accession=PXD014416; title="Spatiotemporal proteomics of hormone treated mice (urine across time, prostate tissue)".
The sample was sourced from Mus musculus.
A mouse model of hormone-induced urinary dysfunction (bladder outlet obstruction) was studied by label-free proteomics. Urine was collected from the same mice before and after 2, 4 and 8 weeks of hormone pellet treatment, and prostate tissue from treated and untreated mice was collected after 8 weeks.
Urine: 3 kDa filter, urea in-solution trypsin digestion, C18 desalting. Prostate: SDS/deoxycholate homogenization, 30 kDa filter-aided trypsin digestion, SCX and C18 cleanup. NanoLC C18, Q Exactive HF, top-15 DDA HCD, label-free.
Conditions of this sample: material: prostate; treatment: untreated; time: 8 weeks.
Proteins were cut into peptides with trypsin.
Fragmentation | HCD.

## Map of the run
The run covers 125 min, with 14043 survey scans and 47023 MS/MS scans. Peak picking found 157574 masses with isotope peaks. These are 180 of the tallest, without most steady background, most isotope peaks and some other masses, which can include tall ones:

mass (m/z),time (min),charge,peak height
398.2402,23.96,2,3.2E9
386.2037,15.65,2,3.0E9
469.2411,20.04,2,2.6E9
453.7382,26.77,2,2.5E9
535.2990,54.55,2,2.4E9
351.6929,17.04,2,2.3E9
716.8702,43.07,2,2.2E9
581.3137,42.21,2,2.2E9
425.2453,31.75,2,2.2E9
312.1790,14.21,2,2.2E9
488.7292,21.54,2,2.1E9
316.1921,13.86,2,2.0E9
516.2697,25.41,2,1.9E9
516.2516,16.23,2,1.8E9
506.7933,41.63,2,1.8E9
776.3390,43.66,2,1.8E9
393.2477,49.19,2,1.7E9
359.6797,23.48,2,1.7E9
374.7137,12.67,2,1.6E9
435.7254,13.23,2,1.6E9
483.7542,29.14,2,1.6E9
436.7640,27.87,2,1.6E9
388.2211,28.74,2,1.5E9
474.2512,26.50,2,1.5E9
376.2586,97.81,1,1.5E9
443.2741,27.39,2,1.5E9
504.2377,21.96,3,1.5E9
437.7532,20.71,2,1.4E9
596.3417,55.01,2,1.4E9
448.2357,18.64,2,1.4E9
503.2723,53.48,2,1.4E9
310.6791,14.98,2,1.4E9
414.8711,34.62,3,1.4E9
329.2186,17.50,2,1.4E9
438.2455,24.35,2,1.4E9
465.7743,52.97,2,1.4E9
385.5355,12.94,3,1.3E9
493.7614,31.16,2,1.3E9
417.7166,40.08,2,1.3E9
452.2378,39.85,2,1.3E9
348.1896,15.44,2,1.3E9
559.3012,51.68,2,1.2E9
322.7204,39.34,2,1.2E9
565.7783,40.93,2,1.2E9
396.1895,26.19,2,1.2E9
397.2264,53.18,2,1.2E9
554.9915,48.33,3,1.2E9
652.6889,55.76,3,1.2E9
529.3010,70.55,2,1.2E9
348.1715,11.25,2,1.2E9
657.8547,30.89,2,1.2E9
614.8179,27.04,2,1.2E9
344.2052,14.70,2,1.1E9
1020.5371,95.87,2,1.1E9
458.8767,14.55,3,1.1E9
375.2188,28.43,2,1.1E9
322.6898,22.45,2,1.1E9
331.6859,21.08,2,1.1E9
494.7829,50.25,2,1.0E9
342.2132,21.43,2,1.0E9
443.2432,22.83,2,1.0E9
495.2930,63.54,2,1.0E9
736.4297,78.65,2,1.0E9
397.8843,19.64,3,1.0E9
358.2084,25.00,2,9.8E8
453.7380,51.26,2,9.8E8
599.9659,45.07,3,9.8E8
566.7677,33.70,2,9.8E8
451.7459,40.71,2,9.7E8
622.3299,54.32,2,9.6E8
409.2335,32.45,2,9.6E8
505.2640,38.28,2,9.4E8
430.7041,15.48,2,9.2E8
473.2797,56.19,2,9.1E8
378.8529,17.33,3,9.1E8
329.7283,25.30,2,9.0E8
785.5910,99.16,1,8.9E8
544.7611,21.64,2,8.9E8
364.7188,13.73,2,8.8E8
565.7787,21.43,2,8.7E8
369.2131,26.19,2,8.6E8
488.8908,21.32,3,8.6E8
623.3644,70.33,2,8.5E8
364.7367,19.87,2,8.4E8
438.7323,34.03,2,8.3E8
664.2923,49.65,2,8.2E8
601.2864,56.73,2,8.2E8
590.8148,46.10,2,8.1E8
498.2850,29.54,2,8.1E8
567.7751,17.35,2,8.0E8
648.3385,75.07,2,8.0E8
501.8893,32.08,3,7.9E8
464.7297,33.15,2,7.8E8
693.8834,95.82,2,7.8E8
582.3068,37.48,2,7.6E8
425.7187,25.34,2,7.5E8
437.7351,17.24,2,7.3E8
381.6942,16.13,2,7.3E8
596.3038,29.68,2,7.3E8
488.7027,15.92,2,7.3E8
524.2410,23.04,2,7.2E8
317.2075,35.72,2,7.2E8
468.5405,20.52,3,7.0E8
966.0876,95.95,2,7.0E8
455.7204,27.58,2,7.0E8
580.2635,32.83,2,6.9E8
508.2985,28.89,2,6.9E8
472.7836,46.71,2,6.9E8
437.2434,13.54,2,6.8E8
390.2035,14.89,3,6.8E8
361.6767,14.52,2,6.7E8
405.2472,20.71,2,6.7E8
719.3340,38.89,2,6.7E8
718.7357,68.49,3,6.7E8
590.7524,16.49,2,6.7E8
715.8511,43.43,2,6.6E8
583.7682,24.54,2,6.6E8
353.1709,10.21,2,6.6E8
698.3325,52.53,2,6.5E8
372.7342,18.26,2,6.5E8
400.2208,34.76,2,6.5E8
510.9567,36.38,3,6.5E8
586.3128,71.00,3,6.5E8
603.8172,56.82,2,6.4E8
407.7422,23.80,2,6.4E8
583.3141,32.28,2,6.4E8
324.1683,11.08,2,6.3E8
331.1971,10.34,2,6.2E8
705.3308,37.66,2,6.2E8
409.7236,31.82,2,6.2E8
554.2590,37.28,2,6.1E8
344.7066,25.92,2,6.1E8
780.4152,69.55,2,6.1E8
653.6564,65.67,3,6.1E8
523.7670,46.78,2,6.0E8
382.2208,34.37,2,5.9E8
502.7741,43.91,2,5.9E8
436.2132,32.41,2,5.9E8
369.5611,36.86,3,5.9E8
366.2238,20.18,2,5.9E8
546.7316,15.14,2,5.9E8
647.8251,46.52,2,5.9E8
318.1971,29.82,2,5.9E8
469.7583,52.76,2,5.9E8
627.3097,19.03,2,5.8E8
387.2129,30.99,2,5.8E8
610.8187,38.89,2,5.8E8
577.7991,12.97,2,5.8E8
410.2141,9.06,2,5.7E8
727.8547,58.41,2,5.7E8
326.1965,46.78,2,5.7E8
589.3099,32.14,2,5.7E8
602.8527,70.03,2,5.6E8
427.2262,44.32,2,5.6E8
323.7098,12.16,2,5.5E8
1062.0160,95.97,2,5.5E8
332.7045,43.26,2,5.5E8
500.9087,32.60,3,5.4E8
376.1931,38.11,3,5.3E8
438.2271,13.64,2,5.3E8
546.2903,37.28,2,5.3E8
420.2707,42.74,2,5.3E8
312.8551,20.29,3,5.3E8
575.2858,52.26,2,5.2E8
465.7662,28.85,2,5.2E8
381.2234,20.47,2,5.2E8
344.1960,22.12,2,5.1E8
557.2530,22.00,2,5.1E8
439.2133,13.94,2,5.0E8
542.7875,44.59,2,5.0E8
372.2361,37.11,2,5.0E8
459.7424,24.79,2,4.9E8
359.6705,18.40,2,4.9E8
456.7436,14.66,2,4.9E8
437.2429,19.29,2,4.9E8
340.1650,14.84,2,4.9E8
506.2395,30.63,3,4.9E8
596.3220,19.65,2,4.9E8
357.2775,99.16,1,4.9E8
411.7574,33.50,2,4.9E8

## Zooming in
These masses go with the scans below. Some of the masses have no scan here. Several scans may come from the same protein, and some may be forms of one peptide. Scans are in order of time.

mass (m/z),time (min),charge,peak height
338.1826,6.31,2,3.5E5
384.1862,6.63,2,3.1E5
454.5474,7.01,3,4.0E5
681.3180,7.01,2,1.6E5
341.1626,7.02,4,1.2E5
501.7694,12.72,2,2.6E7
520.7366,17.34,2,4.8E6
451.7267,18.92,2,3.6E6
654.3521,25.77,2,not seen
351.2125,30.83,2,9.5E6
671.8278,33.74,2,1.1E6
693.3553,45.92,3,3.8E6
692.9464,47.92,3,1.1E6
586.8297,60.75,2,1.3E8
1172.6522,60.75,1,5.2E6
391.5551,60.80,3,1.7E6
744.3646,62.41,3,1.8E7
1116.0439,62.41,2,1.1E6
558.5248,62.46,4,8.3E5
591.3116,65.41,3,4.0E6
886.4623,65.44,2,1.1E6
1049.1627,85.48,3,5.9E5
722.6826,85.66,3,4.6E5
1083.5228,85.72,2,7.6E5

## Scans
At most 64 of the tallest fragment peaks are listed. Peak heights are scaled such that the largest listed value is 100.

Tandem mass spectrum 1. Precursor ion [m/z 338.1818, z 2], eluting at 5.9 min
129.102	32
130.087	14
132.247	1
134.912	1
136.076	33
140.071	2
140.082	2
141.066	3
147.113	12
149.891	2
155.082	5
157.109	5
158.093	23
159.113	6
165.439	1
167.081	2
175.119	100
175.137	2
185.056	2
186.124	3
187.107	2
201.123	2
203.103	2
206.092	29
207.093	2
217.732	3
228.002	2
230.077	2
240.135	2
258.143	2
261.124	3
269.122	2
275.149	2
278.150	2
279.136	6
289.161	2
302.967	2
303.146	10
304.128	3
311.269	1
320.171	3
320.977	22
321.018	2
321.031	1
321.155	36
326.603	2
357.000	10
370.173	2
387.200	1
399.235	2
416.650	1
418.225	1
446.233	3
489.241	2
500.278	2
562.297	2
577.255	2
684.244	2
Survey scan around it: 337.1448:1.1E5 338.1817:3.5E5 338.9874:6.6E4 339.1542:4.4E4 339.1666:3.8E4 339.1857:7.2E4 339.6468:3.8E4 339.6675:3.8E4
Ion assignments: none made
Shortlist: unidentified

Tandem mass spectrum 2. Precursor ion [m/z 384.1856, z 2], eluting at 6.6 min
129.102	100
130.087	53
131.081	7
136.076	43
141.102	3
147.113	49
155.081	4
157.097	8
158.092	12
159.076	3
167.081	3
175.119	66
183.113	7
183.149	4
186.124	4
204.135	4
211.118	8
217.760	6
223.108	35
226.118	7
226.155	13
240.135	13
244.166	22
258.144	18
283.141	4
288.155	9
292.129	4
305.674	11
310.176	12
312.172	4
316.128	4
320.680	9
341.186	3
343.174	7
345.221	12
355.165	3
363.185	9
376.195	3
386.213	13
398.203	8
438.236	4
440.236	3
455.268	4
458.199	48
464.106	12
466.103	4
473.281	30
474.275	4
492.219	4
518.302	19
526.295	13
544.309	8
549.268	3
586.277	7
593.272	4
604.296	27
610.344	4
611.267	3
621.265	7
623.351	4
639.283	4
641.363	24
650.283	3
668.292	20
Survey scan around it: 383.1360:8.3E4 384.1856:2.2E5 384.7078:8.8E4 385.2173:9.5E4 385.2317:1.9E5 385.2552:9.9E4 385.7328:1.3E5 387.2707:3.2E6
Ion assignments: 147.113 (y1 +K), 363.185 (y3 +SE), 611.267 (y5 +TM[Oxidation]), 668.292 (y6 +G), 157.097 (b2 +VG), 258.144 (b3 +T), 492.219 (b5 +M[Oxidation]S), 621.265 (b6 +E), 130.087 (y1-NH3), 604.296 (y6-CH4SO), 650.283 (y6-H2O), 240.135 (b3-H2O), 129.102 (a2)
Shortlist:
- VGTM[Oxidation]SEK [fairly high, 90%]
Protein: Four and a half LIM domains protein 1 (Fhl1, A2AEX8)

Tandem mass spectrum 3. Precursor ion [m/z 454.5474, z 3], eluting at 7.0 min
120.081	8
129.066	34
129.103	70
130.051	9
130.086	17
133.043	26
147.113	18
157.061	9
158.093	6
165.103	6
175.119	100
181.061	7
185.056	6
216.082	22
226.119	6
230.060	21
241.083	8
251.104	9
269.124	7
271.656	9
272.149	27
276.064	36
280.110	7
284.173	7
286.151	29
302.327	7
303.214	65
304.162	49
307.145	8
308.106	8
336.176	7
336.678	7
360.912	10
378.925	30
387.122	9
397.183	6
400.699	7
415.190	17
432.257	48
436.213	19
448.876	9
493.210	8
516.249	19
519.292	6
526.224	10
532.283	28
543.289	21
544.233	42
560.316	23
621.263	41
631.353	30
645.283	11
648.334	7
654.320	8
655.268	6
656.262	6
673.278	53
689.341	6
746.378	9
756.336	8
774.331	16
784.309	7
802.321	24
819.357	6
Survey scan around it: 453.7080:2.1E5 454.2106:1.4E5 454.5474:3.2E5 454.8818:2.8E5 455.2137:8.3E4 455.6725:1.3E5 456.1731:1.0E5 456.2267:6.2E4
Ion assignments: 175.119 (y1 +R), 304.162 (y2 +E), 432.257 (y3 +K), 560.316 (y4 +Q), 286.151 (b2 +ER), 415.190 (b3 +E), 544.233 (b4 +E), 673.278 (b5 +E), 802.321 (b6 +E), 158.093 (y1-NH3), 543.289 (y4-NH3), 271.656 (y4-H2O++), 272.149 (y4-NH3++), 336.176 (y5-H2O++), 400.699 (y6-H2O++), 269.124 (b2-NH3), 397.183 (b3-H2O), 526.224 (b4-H2O), 655.268 (b5-H2O), 784.309 (b6-H2O), 645.283 (a5), 774.331 (a6), 448.876 (parent-NH3+++)
Shortlist:
- EREEEEQKER [high, 99%]
Protein: Apoptotic chromatin condensation inducer in the nucleus (Acin1, Q9JIX8)

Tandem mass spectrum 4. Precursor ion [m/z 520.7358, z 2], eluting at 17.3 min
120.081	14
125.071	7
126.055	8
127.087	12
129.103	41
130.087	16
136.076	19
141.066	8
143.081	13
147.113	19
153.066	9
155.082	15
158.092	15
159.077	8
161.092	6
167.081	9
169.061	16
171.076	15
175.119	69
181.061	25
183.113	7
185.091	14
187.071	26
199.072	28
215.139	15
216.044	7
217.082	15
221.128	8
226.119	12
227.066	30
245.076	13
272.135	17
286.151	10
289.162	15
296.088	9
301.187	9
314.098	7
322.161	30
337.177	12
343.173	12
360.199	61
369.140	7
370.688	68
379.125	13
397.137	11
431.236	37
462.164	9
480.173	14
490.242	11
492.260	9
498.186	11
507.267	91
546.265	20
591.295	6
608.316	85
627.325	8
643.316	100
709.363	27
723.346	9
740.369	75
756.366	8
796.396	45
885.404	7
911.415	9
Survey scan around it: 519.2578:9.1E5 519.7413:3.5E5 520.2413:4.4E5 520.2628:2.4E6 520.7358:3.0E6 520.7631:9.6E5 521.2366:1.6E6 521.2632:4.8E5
Ion assignments: 175.119 (y1 +R), 289.162 (y2 +N), 360.199 (y3 +A), 507.267 (y4 +F), 608.316 (y5 +T), 709.363 (y6 +T), 796.396 (y7 +S), 911.415 (y8 +D), 245.076 (b2 +ED), 158.092 (y1-NH3), 272.135 (y2-NH3), 343.173 (y3-NH3), 490.242 (y4-NH3), 591.295 (y5-NH3), 227.066 (b2-H2O), 314.098 (b3-H2O), 217.082 (a2), 120.081 (imm F)
Shortlist:
- EDSTTFANR [high, 99%]
Protein: LIM domain only 7 (Lmo7, A0AAQ4VMW3)

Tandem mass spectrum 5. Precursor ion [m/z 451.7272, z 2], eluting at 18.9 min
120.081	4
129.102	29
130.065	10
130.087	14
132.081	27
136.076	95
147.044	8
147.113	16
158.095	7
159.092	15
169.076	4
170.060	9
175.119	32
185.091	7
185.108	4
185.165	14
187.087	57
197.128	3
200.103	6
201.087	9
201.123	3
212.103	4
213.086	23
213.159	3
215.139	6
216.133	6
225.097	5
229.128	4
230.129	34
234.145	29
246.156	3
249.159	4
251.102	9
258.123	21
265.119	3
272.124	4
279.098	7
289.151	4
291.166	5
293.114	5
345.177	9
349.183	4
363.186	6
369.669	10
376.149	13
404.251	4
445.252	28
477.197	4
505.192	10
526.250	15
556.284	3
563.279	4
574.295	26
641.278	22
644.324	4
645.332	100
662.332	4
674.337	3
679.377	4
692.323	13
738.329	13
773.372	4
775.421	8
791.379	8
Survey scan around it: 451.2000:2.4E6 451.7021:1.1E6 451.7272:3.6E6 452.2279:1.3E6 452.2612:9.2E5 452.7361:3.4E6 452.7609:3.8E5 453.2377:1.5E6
Ion assignments: 175.119 (y1 +R), 246.156 (y2 +A), 445.252 (y4 +AQ), 574.295 (y5 +E), 645.332 (y6 +A), 258.123 (b2 +AW), 229.128 (y2-NH3), 556.284 (y5-H2O), 230.129 (a2), 272.124 (internal AEA), 159.092 (imm W)
Shortlist:
- AWAEAQAR [high, 99%]
Protein: LIM domain only 7 (Lmo7, A0AAQ4VMW3)
Apparently also in the isolation window: YPDYESK (2+), giving 147.113 (y1), 234.145 (y2), 363.186 (y3), 376.149 (b3), 526.250 (y4), 641.278 (y5), 738.329 (y6)

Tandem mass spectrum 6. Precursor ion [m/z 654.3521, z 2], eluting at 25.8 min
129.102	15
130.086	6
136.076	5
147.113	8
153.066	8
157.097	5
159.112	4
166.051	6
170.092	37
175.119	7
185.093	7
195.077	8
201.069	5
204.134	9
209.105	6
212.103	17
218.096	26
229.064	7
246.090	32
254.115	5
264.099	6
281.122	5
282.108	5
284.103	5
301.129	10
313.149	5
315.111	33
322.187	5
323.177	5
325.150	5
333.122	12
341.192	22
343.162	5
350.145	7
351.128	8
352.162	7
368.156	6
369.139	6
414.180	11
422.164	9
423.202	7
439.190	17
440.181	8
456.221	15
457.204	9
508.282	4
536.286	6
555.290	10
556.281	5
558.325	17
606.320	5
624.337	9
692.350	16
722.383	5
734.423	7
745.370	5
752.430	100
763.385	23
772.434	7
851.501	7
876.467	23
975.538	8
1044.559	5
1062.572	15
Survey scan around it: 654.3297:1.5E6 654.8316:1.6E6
Ion assignments: 147.113 (y1 +K), 558.325 (y6), 752.430 (y8 +PP), 851.501 (y9 +V), 212.103 (b2 +NP), 457.204 (b5 +SSA), 129.102 (y1-H2O), 130.086 (y1-NH3), 734.423 (y8-H2O), 195.077 (b2-NH3), 281.122 (b3-H2O), 282.108 (b3-NH3), 368.156 (b4-H2O), 369.139 (b4-NH3), 439.190 (b5-H2O), 440.181 (b5-NH3), 313.149 (internal PAGS), 343.162 (internal PSSA)
Shortlist:
- NPSSAVPPPAGSVK [fairly high, 90%]
Protein: LIM domain only 7 (Lmo7, A0AAQ4VMW3)

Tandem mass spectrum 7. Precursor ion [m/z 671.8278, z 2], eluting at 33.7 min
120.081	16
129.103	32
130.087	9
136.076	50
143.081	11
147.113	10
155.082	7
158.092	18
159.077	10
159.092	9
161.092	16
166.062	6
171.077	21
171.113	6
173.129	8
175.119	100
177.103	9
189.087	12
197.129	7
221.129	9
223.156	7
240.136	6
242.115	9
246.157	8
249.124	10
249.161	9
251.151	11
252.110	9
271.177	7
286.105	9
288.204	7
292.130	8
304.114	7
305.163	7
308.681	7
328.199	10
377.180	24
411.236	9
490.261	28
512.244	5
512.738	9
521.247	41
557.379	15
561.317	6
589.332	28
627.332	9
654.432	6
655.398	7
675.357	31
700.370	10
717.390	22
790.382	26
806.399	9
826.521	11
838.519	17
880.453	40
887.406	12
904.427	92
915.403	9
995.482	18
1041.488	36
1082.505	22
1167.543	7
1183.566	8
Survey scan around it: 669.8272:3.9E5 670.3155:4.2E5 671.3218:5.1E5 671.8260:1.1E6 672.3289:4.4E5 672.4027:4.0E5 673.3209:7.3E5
Ion assignments: 175.119 (y1 +R), 288.204 (y2 +I), 561.317 (y4 +SW), 675.357 (y5 +N), 790.382 (y6 +D), 904.427 (y7 +N), 1041.488 (y8 +H), 521.247 (y8++), 189.087 (b2 +TS), 158.092 (y1-NH3), 271.177 (y2-NH3), 887.406 (y7-NH3), 512.244 (y8-H2O++), 512.738 (y8-NH3++), 171.077 (b2-H2O), 161.092 (a2), 223.156 (internal LH-CO), 251.151 (internal LH), 252.110 (internal HN), 159.092 (imm W)
Shortlist:
- TSLHNDNSWIR [high, 99%]
Protein: LIM domain only 7 (Lmo7, A0AAQ4VMW3)

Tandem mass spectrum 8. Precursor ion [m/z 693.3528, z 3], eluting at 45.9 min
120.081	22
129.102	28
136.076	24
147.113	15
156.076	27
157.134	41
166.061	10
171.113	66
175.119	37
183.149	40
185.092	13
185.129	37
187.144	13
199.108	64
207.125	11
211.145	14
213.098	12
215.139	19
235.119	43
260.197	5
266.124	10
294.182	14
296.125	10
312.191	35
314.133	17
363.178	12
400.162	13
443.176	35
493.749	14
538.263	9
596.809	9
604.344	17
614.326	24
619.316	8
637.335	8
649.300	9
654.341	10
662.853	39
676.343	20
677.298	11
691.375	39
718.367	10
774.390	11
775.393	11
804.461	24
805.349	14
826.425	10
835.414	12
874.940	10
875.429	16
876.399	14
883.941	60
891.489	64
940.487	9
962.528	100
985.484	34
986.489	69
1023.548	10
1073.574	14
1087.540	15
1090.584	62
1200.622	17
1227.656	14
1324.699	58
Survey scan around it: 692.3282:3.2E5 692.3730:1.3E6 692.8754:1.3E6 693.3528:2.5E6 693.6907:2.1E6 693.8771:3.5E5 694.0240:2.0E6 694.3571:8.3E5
Ion assignments: 175.119 (y1 +R), 604.344 (y5), 691.375 (y6 +S), 804.461 (y7 +L), 891.489 (y8 +S), 962.528 (y9 +A), 1090.584 (y10 +Q), 1227.656 (y11 +H), 614.326 (y11++), 1324.699 (y12 +P), 662.853 (y12++), 835.414 (y15++ +SEE), 883.941 (y16++ +P), 940.487 (y17++ +L), 199.108 (b2 +TP), 312.191 (b3 +L), 1073.574 (y10-NH3), 654.341 (y12-NH3++), 718.367 (y13-H2O++), 874.940 (y16-H2O++), 875.429 (y16-NH3++), 294.182 (b3-H2O), 171.113 (a2), 183.149 (internal PL-CO), 185.092 (internal PS), 187.144 (internal TL-CO), 207.125 (internal PH-CO), 211.145 (internal PL), 215.139 (internal TL), 235.119 (internal PH), 266.124 (internal HQ), 296.125 (internal PSE-H2O), 314.133 (internal PSE), 363.178 (internal PHQ), 443.176 (internal PSEE)
Shortlist:
- TPLPSEEPHQASLSSTLQR [high, 99%]
Protein: LIM domain only 7 (Lmo7, A0AAQ4VMW3)

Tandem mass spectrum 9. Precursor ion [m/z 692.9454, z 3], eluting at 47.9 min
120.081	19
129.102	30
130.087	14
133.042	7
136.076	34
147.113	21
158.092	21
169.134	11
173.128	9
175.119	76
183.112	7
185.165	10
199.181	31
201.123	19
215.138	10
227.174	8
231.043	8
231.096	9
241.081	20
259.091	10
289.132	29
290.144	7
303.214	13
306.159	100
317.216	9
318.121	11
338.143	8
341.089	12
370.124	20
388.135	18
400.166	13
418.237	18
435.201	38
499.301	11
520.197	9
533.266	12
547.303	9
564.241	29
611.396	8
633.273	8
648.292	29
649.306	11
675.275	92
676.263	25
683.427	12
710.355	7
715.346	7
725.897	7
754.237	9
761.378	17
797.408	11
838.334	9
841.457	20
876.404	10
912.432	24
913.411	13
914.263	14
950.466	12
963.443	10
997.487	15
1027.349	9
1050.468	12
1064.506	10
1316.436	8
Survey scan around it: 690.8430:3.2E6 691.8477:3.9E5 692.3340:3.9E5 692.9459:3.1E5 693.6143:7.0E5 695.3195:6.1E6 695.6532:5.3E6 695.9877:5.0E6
Ion assignments: 147.113 (y1 +K), 303.214 (y2 +R), 418.237 (y3 +D), 533.266 (y4 +D), 648.292 (y5 +D), 761.378 (y6 +L), 876.404 (y7 +D), 963.443 (y8 +S), 1050.468 (y9 +S), 231.043 (b2 +C[Pyro-carbamidomethyl]S), 754.237 (b6), 914.263 (b7 +C[Carbamidomethyl]), 1027.349 (b8 +L), 1316.436 (b11 +SSD), 129.102 (y1-H2O), 130.087 (y1-NH3), 341.089 (b3-H2O), 133.042 (imm C(cam))
Shortlist:
- C[Pyro-carbamidomethyl]SQEEHC[Carbamidomethyl]LSSDLDDDRK [medium, 75%]
Protein: LIM and cysteine-rich domains protein 1 (Lmcd1, Q8VEE1), if the peptide is right

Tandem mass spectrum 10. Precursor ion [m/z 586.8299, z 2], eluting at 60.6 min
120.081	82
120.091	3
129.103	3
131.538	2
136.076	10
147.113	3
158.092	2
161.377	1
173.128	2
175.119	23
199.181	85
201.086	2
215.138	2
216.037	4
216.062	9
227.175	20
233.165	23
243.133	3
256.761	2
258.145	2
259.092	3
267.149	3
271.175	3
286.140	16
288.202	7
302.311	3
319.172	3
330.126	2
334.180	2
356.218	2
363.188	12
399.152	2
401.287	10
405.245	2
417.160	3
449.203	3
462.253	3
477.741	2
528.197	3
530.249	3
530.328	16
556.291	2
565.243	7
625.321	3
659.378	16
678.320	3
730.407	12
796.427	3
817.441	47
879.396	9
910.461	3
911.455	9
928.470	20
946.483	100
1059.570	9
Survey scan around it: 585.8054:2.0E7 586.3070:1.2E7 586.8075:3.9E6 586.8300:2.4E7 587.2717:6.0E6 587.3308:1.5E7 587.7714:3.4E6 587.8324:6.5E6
Ion assignments: 175.119 (y1 +R), 288.202 (y2 +I), 401.287 (y3 +L), 530.328 (y4 +E), 659.378 (y5 +E), 730.407 (y6 +A), 817.441 (y7 +S), 946.483 (y8 +E), 1059.570 (y9 +I), 227.175 (b2 +LI), 356.218 (b3 +E), 158.092 (y1-NH3), 271.175 (y2-NH3), 928.470 (y8-H2O), 625.321 (b6-H2O), 199.181 (a2), 201.086 (internal AE), 215.138 (internal IE-CO), 243.133 (internal IE), 259.092 (internal EE), 417.160 (internal ESAE)
Shortlist:
- LIESAEELIR [high, 99%]
Protein: DnaJ homolog subfamily C member 3 (Dnajc3, Q91YW3)

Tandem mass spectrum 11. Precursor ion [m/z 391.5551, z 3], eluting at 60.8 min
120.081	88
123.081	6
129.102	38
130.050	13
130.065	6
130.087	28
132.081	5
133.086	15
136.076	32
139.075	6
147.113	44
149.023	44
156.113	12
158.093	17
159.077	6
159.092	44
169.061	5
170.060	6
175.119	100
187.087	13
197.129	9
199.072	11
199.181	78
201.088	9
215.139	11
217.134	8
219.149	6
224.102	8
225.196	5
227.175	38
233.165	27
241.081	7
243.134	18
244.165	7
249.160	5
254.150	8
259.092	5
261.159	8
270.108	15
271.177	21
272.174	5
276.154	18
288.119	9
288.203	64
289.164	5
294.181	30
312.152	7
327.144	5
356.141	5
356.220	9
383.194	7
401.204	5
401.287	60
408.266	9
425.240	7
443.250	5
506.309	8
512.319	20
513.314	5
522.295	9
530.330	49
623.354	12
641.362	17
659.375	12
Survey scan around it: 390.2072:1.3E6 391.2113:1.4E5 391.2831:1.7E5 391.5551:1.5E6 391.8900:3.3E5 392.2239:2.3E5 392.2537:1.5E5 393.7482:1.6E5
The same neutral mass as scan 10, in a different charge state and at about the same time. Recurring here: scan 10's b2, b3, y1, y2, y3, y4 and y5.
Ion assignments: 175.119 (y1 +R), 288.203 (y2 +I), 401.287 (y3 +L), 530.330 (y4 +E), 659.375 (y5 +E), 227.175 (b2 +LI), 356.220 (b3 +E), 443.250 (b4 +S), 158.093 (y1-NH3), 271.177 (y2-NH3), 512.319 (y4-H2O), 641.362 (y5-H2O), 425.240 (b4-H2O), 199.181 (a2), 159.077 (internal SA), 201.088 (internal AE), 215.139 (internal IE-CO), 241.081 (internal EE-H2O), 243.134 (internal IE), 259.092 (internal EE), 270.108 (internal ESA-H2O), 288.119 (internal ESA), 401.204 (internal IESA)
Shortlist:
- LIESAEELIR [high, 99%]
Protein: DnaJ homolog subfamily C member 3 (Dnajc3, Q91YW3)

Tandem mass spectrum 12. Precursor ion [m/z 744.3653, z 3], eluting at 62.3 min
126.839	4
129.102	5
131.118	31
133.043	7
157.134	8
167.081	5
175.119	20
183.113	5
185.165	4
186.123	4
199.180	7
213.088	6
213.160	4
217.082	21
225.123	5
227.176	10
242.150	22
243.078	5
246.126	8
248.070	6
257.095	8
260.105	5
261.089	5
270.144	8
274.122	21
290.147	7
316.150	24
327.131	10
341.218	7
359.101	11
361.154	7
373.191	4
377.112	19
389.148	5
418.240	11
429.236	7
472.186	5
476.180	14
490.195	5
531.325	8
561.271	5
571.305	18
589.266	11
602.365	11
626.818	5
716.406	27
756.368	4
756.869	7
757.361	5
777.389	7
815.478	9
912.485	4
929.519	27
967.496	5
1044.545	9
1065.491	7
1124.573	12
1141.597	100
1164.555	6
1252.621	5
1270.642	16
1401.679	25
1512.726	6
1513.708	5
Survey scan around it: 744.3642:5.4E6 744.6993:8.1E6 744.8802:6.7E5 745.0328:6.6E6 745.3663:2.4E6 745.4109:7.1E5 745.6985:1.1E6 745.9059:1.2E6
Ion assignments: 175.119 (y1 +R), 290.147 (y2 +D), 418.240 (y3 +K), 531.325 (y4 +L), 602.365 (y5 +A), 716.406 (y6 +N), 815.478 (y7 +V), 929.519 (y8 +N), 1044.545 (y9 +D), 1141.597 (y10 +P), 571.305 (y10++), 1270.642 (y11 +E), 1401.679 (y12 +M), 274.122 (b2 +IC[Carbamidomethyl]), 361.154 (b3 +S), 490.195 (b4 +E), 589.266 (b5 +V), 912.485 (y8-NH3), 1124.573 (y10-NH3), 1252.621 (y11-H2O), 626.818 (y11-H2O++), 1512.726 (y13-NH3), 756.368 (y13-H2O++), 472.186 (b4-H2O), 246.126 (a2), 561.271 (a5), 185.165 (internal VL-CO), 213.088 (internal PD), 213.160 (internal VL), 217.082 (internal SE), 242.150 (internal LQ), 243.078 (internal ME-H2O), 248.070 (internal C[Carbamidomethyl]S), 260.105 (internal QM), 261.089 (internal ME), 316.150 (internal SEV), 327.131 (internal PDN), 341.218 (internal VLQ), 359.101 (internal C[Carbamidomethyl]SE-H2O), 373.191 (internal LQM), 377.112 (internal C[Carbamidomethyl]SE), 389.148 (internal QME), 429.236 (internal SEVL), 476.180 (internal C[Carbamidomethyl]SEV), 133.043 (imm C(cam)), 756.869 (y13-H2O++ 13C)
Shortlist:
- IC[Carbamidomethyl]SEVLQMEPDNVNALKDR [high, 99%]
Protein: DnaJ homolog subfamily C member 3 (Dnajc3, Q91YW3)

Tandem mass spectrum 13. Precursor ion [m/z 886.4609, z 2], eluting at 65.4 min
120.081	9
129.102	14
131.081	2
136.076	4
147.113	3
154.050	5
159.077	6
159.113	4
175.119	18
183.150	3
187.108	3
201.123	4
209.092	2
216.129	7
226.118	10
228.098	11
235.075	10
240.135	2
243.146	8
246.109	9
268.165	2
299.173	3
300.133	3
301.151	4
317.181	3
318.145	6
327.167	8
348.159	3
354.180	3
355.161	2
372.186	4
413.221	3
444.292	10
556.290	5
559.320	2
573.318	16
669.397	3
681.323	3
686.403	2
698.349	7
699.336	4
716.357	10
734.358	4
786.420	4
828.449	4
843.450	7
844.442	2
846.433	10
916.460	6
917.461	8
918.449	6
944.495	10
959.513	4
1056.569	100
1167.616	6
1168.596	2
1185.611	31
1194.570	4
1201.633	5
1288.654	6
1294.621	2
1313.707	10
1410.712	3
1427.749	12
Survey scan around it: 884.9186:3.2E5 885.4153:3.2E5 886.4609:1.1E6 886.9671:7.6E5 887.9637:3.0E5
Ion assignments: 175.119 (y1 +R), 573.318 (y5), 686.403 (y6 +L), 846.433 (y7 +C[Carbamidomethyl]), 959.513 (y8 +I), 1056.569 (y9 +P), 1185.611 (y10 +E), 1313.707 (y11 +K), 1427.749 (y12 +N), 159.077 (b2 +SA), 246.109 (b3 +S), 716.357 (b7), 556.290 (y5-NH3), 1168.596 (y10-NH3), 1410.712 (y12-NH3), 228.098 (b3-H2O), 327.167 (b4-H2O), 698.349 (b7-H2O), 699.336 (b7-NH3), 131.081 (a2), 159.113 (internal SV-CO), 187.108 (internal SV), 243.146 (internal NK), 268.165 (internal LPG), 301.151 (internal SVN), 354.180 (internal NKE-H2O), 372.186 (internal NKE)
Shortlist:
- SASVNKEPIC[Carbamidomethyl]LPGIMR [high, 99%]
Protein: LIM domain only 7 (Lmo7, A0AAQ4VMW3)

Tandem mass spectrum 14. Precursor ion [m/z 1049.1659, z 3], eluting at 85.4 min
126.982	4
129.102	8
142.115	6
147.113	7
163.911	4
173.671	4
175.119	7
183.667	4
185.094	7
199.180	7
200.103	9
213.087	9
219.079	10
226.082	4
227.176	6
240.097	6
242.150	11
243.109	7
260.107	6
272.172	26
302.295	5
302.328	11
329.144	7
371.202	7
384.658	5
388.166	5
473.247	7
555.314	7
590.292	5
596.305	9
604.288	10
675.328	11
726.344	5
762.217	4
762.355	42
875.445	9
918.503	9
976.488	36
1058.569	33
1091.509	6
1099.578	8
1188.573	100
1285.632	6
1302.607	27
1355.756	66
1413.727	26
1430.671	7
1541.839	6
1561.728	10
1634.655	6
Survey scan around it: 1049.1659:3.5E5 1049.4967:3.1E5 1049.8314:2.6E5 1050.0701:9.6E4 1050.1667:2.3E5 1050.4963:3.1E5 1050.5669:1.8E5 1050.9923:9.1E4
Ion assignments: 175.119 (y1 +R), 272.172 (y2 +P), 473.247 (y4 +SN), 604.288 (y5 +M), 675.328 (y6 +A), 762.355 (y7 +S), 976.488 (y9 +TL), 1091.509 (y10 +D), 1188.573 (y11 +P), 1302.607 (y12 +N), 1430.671 (y13 +Q), 1561.728 (y14 +M), 219.079 (b2 +SM), 875.445 (b8), 185.094 (internal PD-CO), 200.103 (internal AQ), 213.087 (internal PD), 242.150 (internal LQ), 243.109 (internal QN), 260.107 (internal QM), 388.166 (internal QMQ), 596.305 (internal PDLAAQ)
Shortlist:
- SMLQSLSQNPDLAAQMQNPDTLSAMSNPR [high, 99%]
Protein: Isoform 2 of Ubiquilin-1 (Ubqln1, Q8R317-2)

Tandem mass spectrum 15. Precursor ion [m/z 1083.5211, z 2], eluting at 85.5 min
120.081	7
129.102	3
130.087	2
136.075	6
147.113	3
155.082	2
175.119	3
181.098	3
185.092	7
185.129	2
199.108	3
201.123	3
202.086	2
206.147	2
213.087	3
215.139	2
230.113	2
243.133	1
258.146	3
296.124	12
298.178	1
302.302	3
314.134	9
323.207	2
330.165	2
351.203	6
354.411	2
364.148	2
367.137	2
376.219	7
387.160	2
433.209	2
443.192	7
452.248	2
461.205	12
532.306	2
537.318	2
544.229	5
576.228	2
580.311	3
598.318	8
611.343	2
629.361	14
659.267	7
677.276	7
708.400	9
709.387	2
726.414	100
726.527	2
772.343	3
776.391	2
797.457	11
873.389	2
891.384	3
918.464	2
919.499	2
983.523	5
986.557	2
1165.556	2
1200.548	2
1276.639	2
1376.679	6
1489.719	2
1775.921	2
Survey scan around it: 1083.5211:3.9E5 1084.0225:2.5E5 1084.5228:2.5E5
Ion assignments: 147.113 (y1 +K), 376.219 (y3 +TQ), 532.306 (y5 +GV), 629.361 (y6 +P), 726.414 (y7 +P), 797.457 (y8 +A), 983.523 (y9 +W), 1376.679 (y12 +TYE), 213.087 (b2 +DP), 314.134 (b3 +T), 461.205 (b4 +F), 576.228 (b5 +D), 677.276 (b6 +T), 129.102 (y1-H2O), 130.087 (y1-NH3), 258.146 (y2-NH3), 611.343 (y6-H2O), 708.400 (y7-H2O), 709.387 (y7-NH3), 296.124 (b3-H2O), 443.192 (b4-H2O), 659.267 (b6-H2O), 772.343 (b7-H2O), 873.389 (b8-H2O), 185.092 (a2), 433.209 (a4), 155.082 (internal PG), 181.098 (internal PT-H2O), 199.108 (internal PT), 201.123 (internal VT), 215.139 (internal TI), 230.113 (internal TQ), 330.165 (internal DTI), 351.203 (internal PPGV), 364.148 (internal TFD), 452.248 (internal PPGVT), 580.311 (internal PPGVTQ), 120.081 (imm F), 136.075 (imm Y)
Shortlist:
- DPTFDTITYEWAPPGVTQK [high, 99%]
Protein: LIM and cysteine-rich domains protein 1 (Lmcd1, Q8VEE1)

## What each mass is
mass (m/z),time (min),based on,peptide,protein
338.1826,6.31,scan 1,unlabelled,-
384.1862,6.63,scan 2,VGTM[Oxidation]SEK,Fhl1
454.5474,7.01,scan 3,EREEEEQKER,Acin1
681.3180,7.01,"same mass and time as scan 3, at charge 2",EREEEEQKER,Acin1
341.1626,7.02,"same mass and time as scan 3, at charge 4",EREEEEQKER,Acin1
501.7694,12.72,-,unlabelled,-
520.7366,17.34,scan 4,EDSTTFANR,Lmo7
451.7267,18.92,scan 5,AWAEAQAR,Lmo7
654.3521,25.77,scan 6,NPSSAVPPPAGSVK,Lmo7
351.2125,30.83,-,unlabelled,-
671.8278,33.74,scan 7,TSLHNDNSWIR,Lmo7
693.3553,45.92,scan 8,TPLPSEEPHQASLSSTLQR,Lmo7
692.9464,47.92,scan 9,C[Pyro-carbamidomethyl]SQEEHC[Carbamidomethyl]LSSDLDDDRK (uncertain),"Lmcd1, if the peptide is right"
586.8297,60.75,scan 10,LIESAEELIR,Dnajc3
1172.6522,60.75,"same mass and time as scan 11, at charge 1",LIESAEELIR,Dnajc3
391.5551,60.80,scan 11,LIESAEELIR,Dnajc3
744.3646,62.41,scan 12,IC[Carbamidomethyl]SEVLQMEPDNVNALKDR,Dnajc3
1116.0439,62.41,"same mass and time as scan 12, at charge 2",IC[Carbamidomethyl]SEVLQMEPDNVNALKDR,Dnajc3
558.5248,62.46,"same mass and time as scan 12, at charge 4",IC[Carbamidomethyl]SEVLQMEPDNVNALKDR,Dnajc3
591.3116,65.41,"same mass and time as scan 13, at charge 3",SASVNKEPIC[Carbamidomethyl]LPGIMR,Lmo7
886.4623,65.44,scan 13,SASVNKEPIC[Carbamidomethyl]LPGIMR,Lmo7
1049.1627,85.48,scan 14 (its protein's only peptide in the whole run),SMLQSLSQNPDLAAQMQNPDTLSAMSNPR,Ubqln1 (rests on one peptide)
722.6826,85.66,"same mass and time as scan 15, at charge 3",DPTFDTITYEWAPPGVTQK,Lmcd1
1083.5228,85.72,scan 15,DPTFDTITYEWAPPGVTQK,Lmcd1

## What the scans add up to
- Scans 4, 5, 6, 7, 8 and 13: 6 peptides of LIM domain only 7 (Lmo7, A0AAQ4VMW3). These scans cover residues 791-799, 850-868, 1381-1388, 1515-1525, 1528-1543 and 1598-1611 of its 1713 residues.
- Scans 10, 11 and 12: 2 peptides of DnaJ homolog subfamily C member 3 (Dnajc3, Q91YW3). These scans cover residues 271-280 and 328-346 of its 504 residues.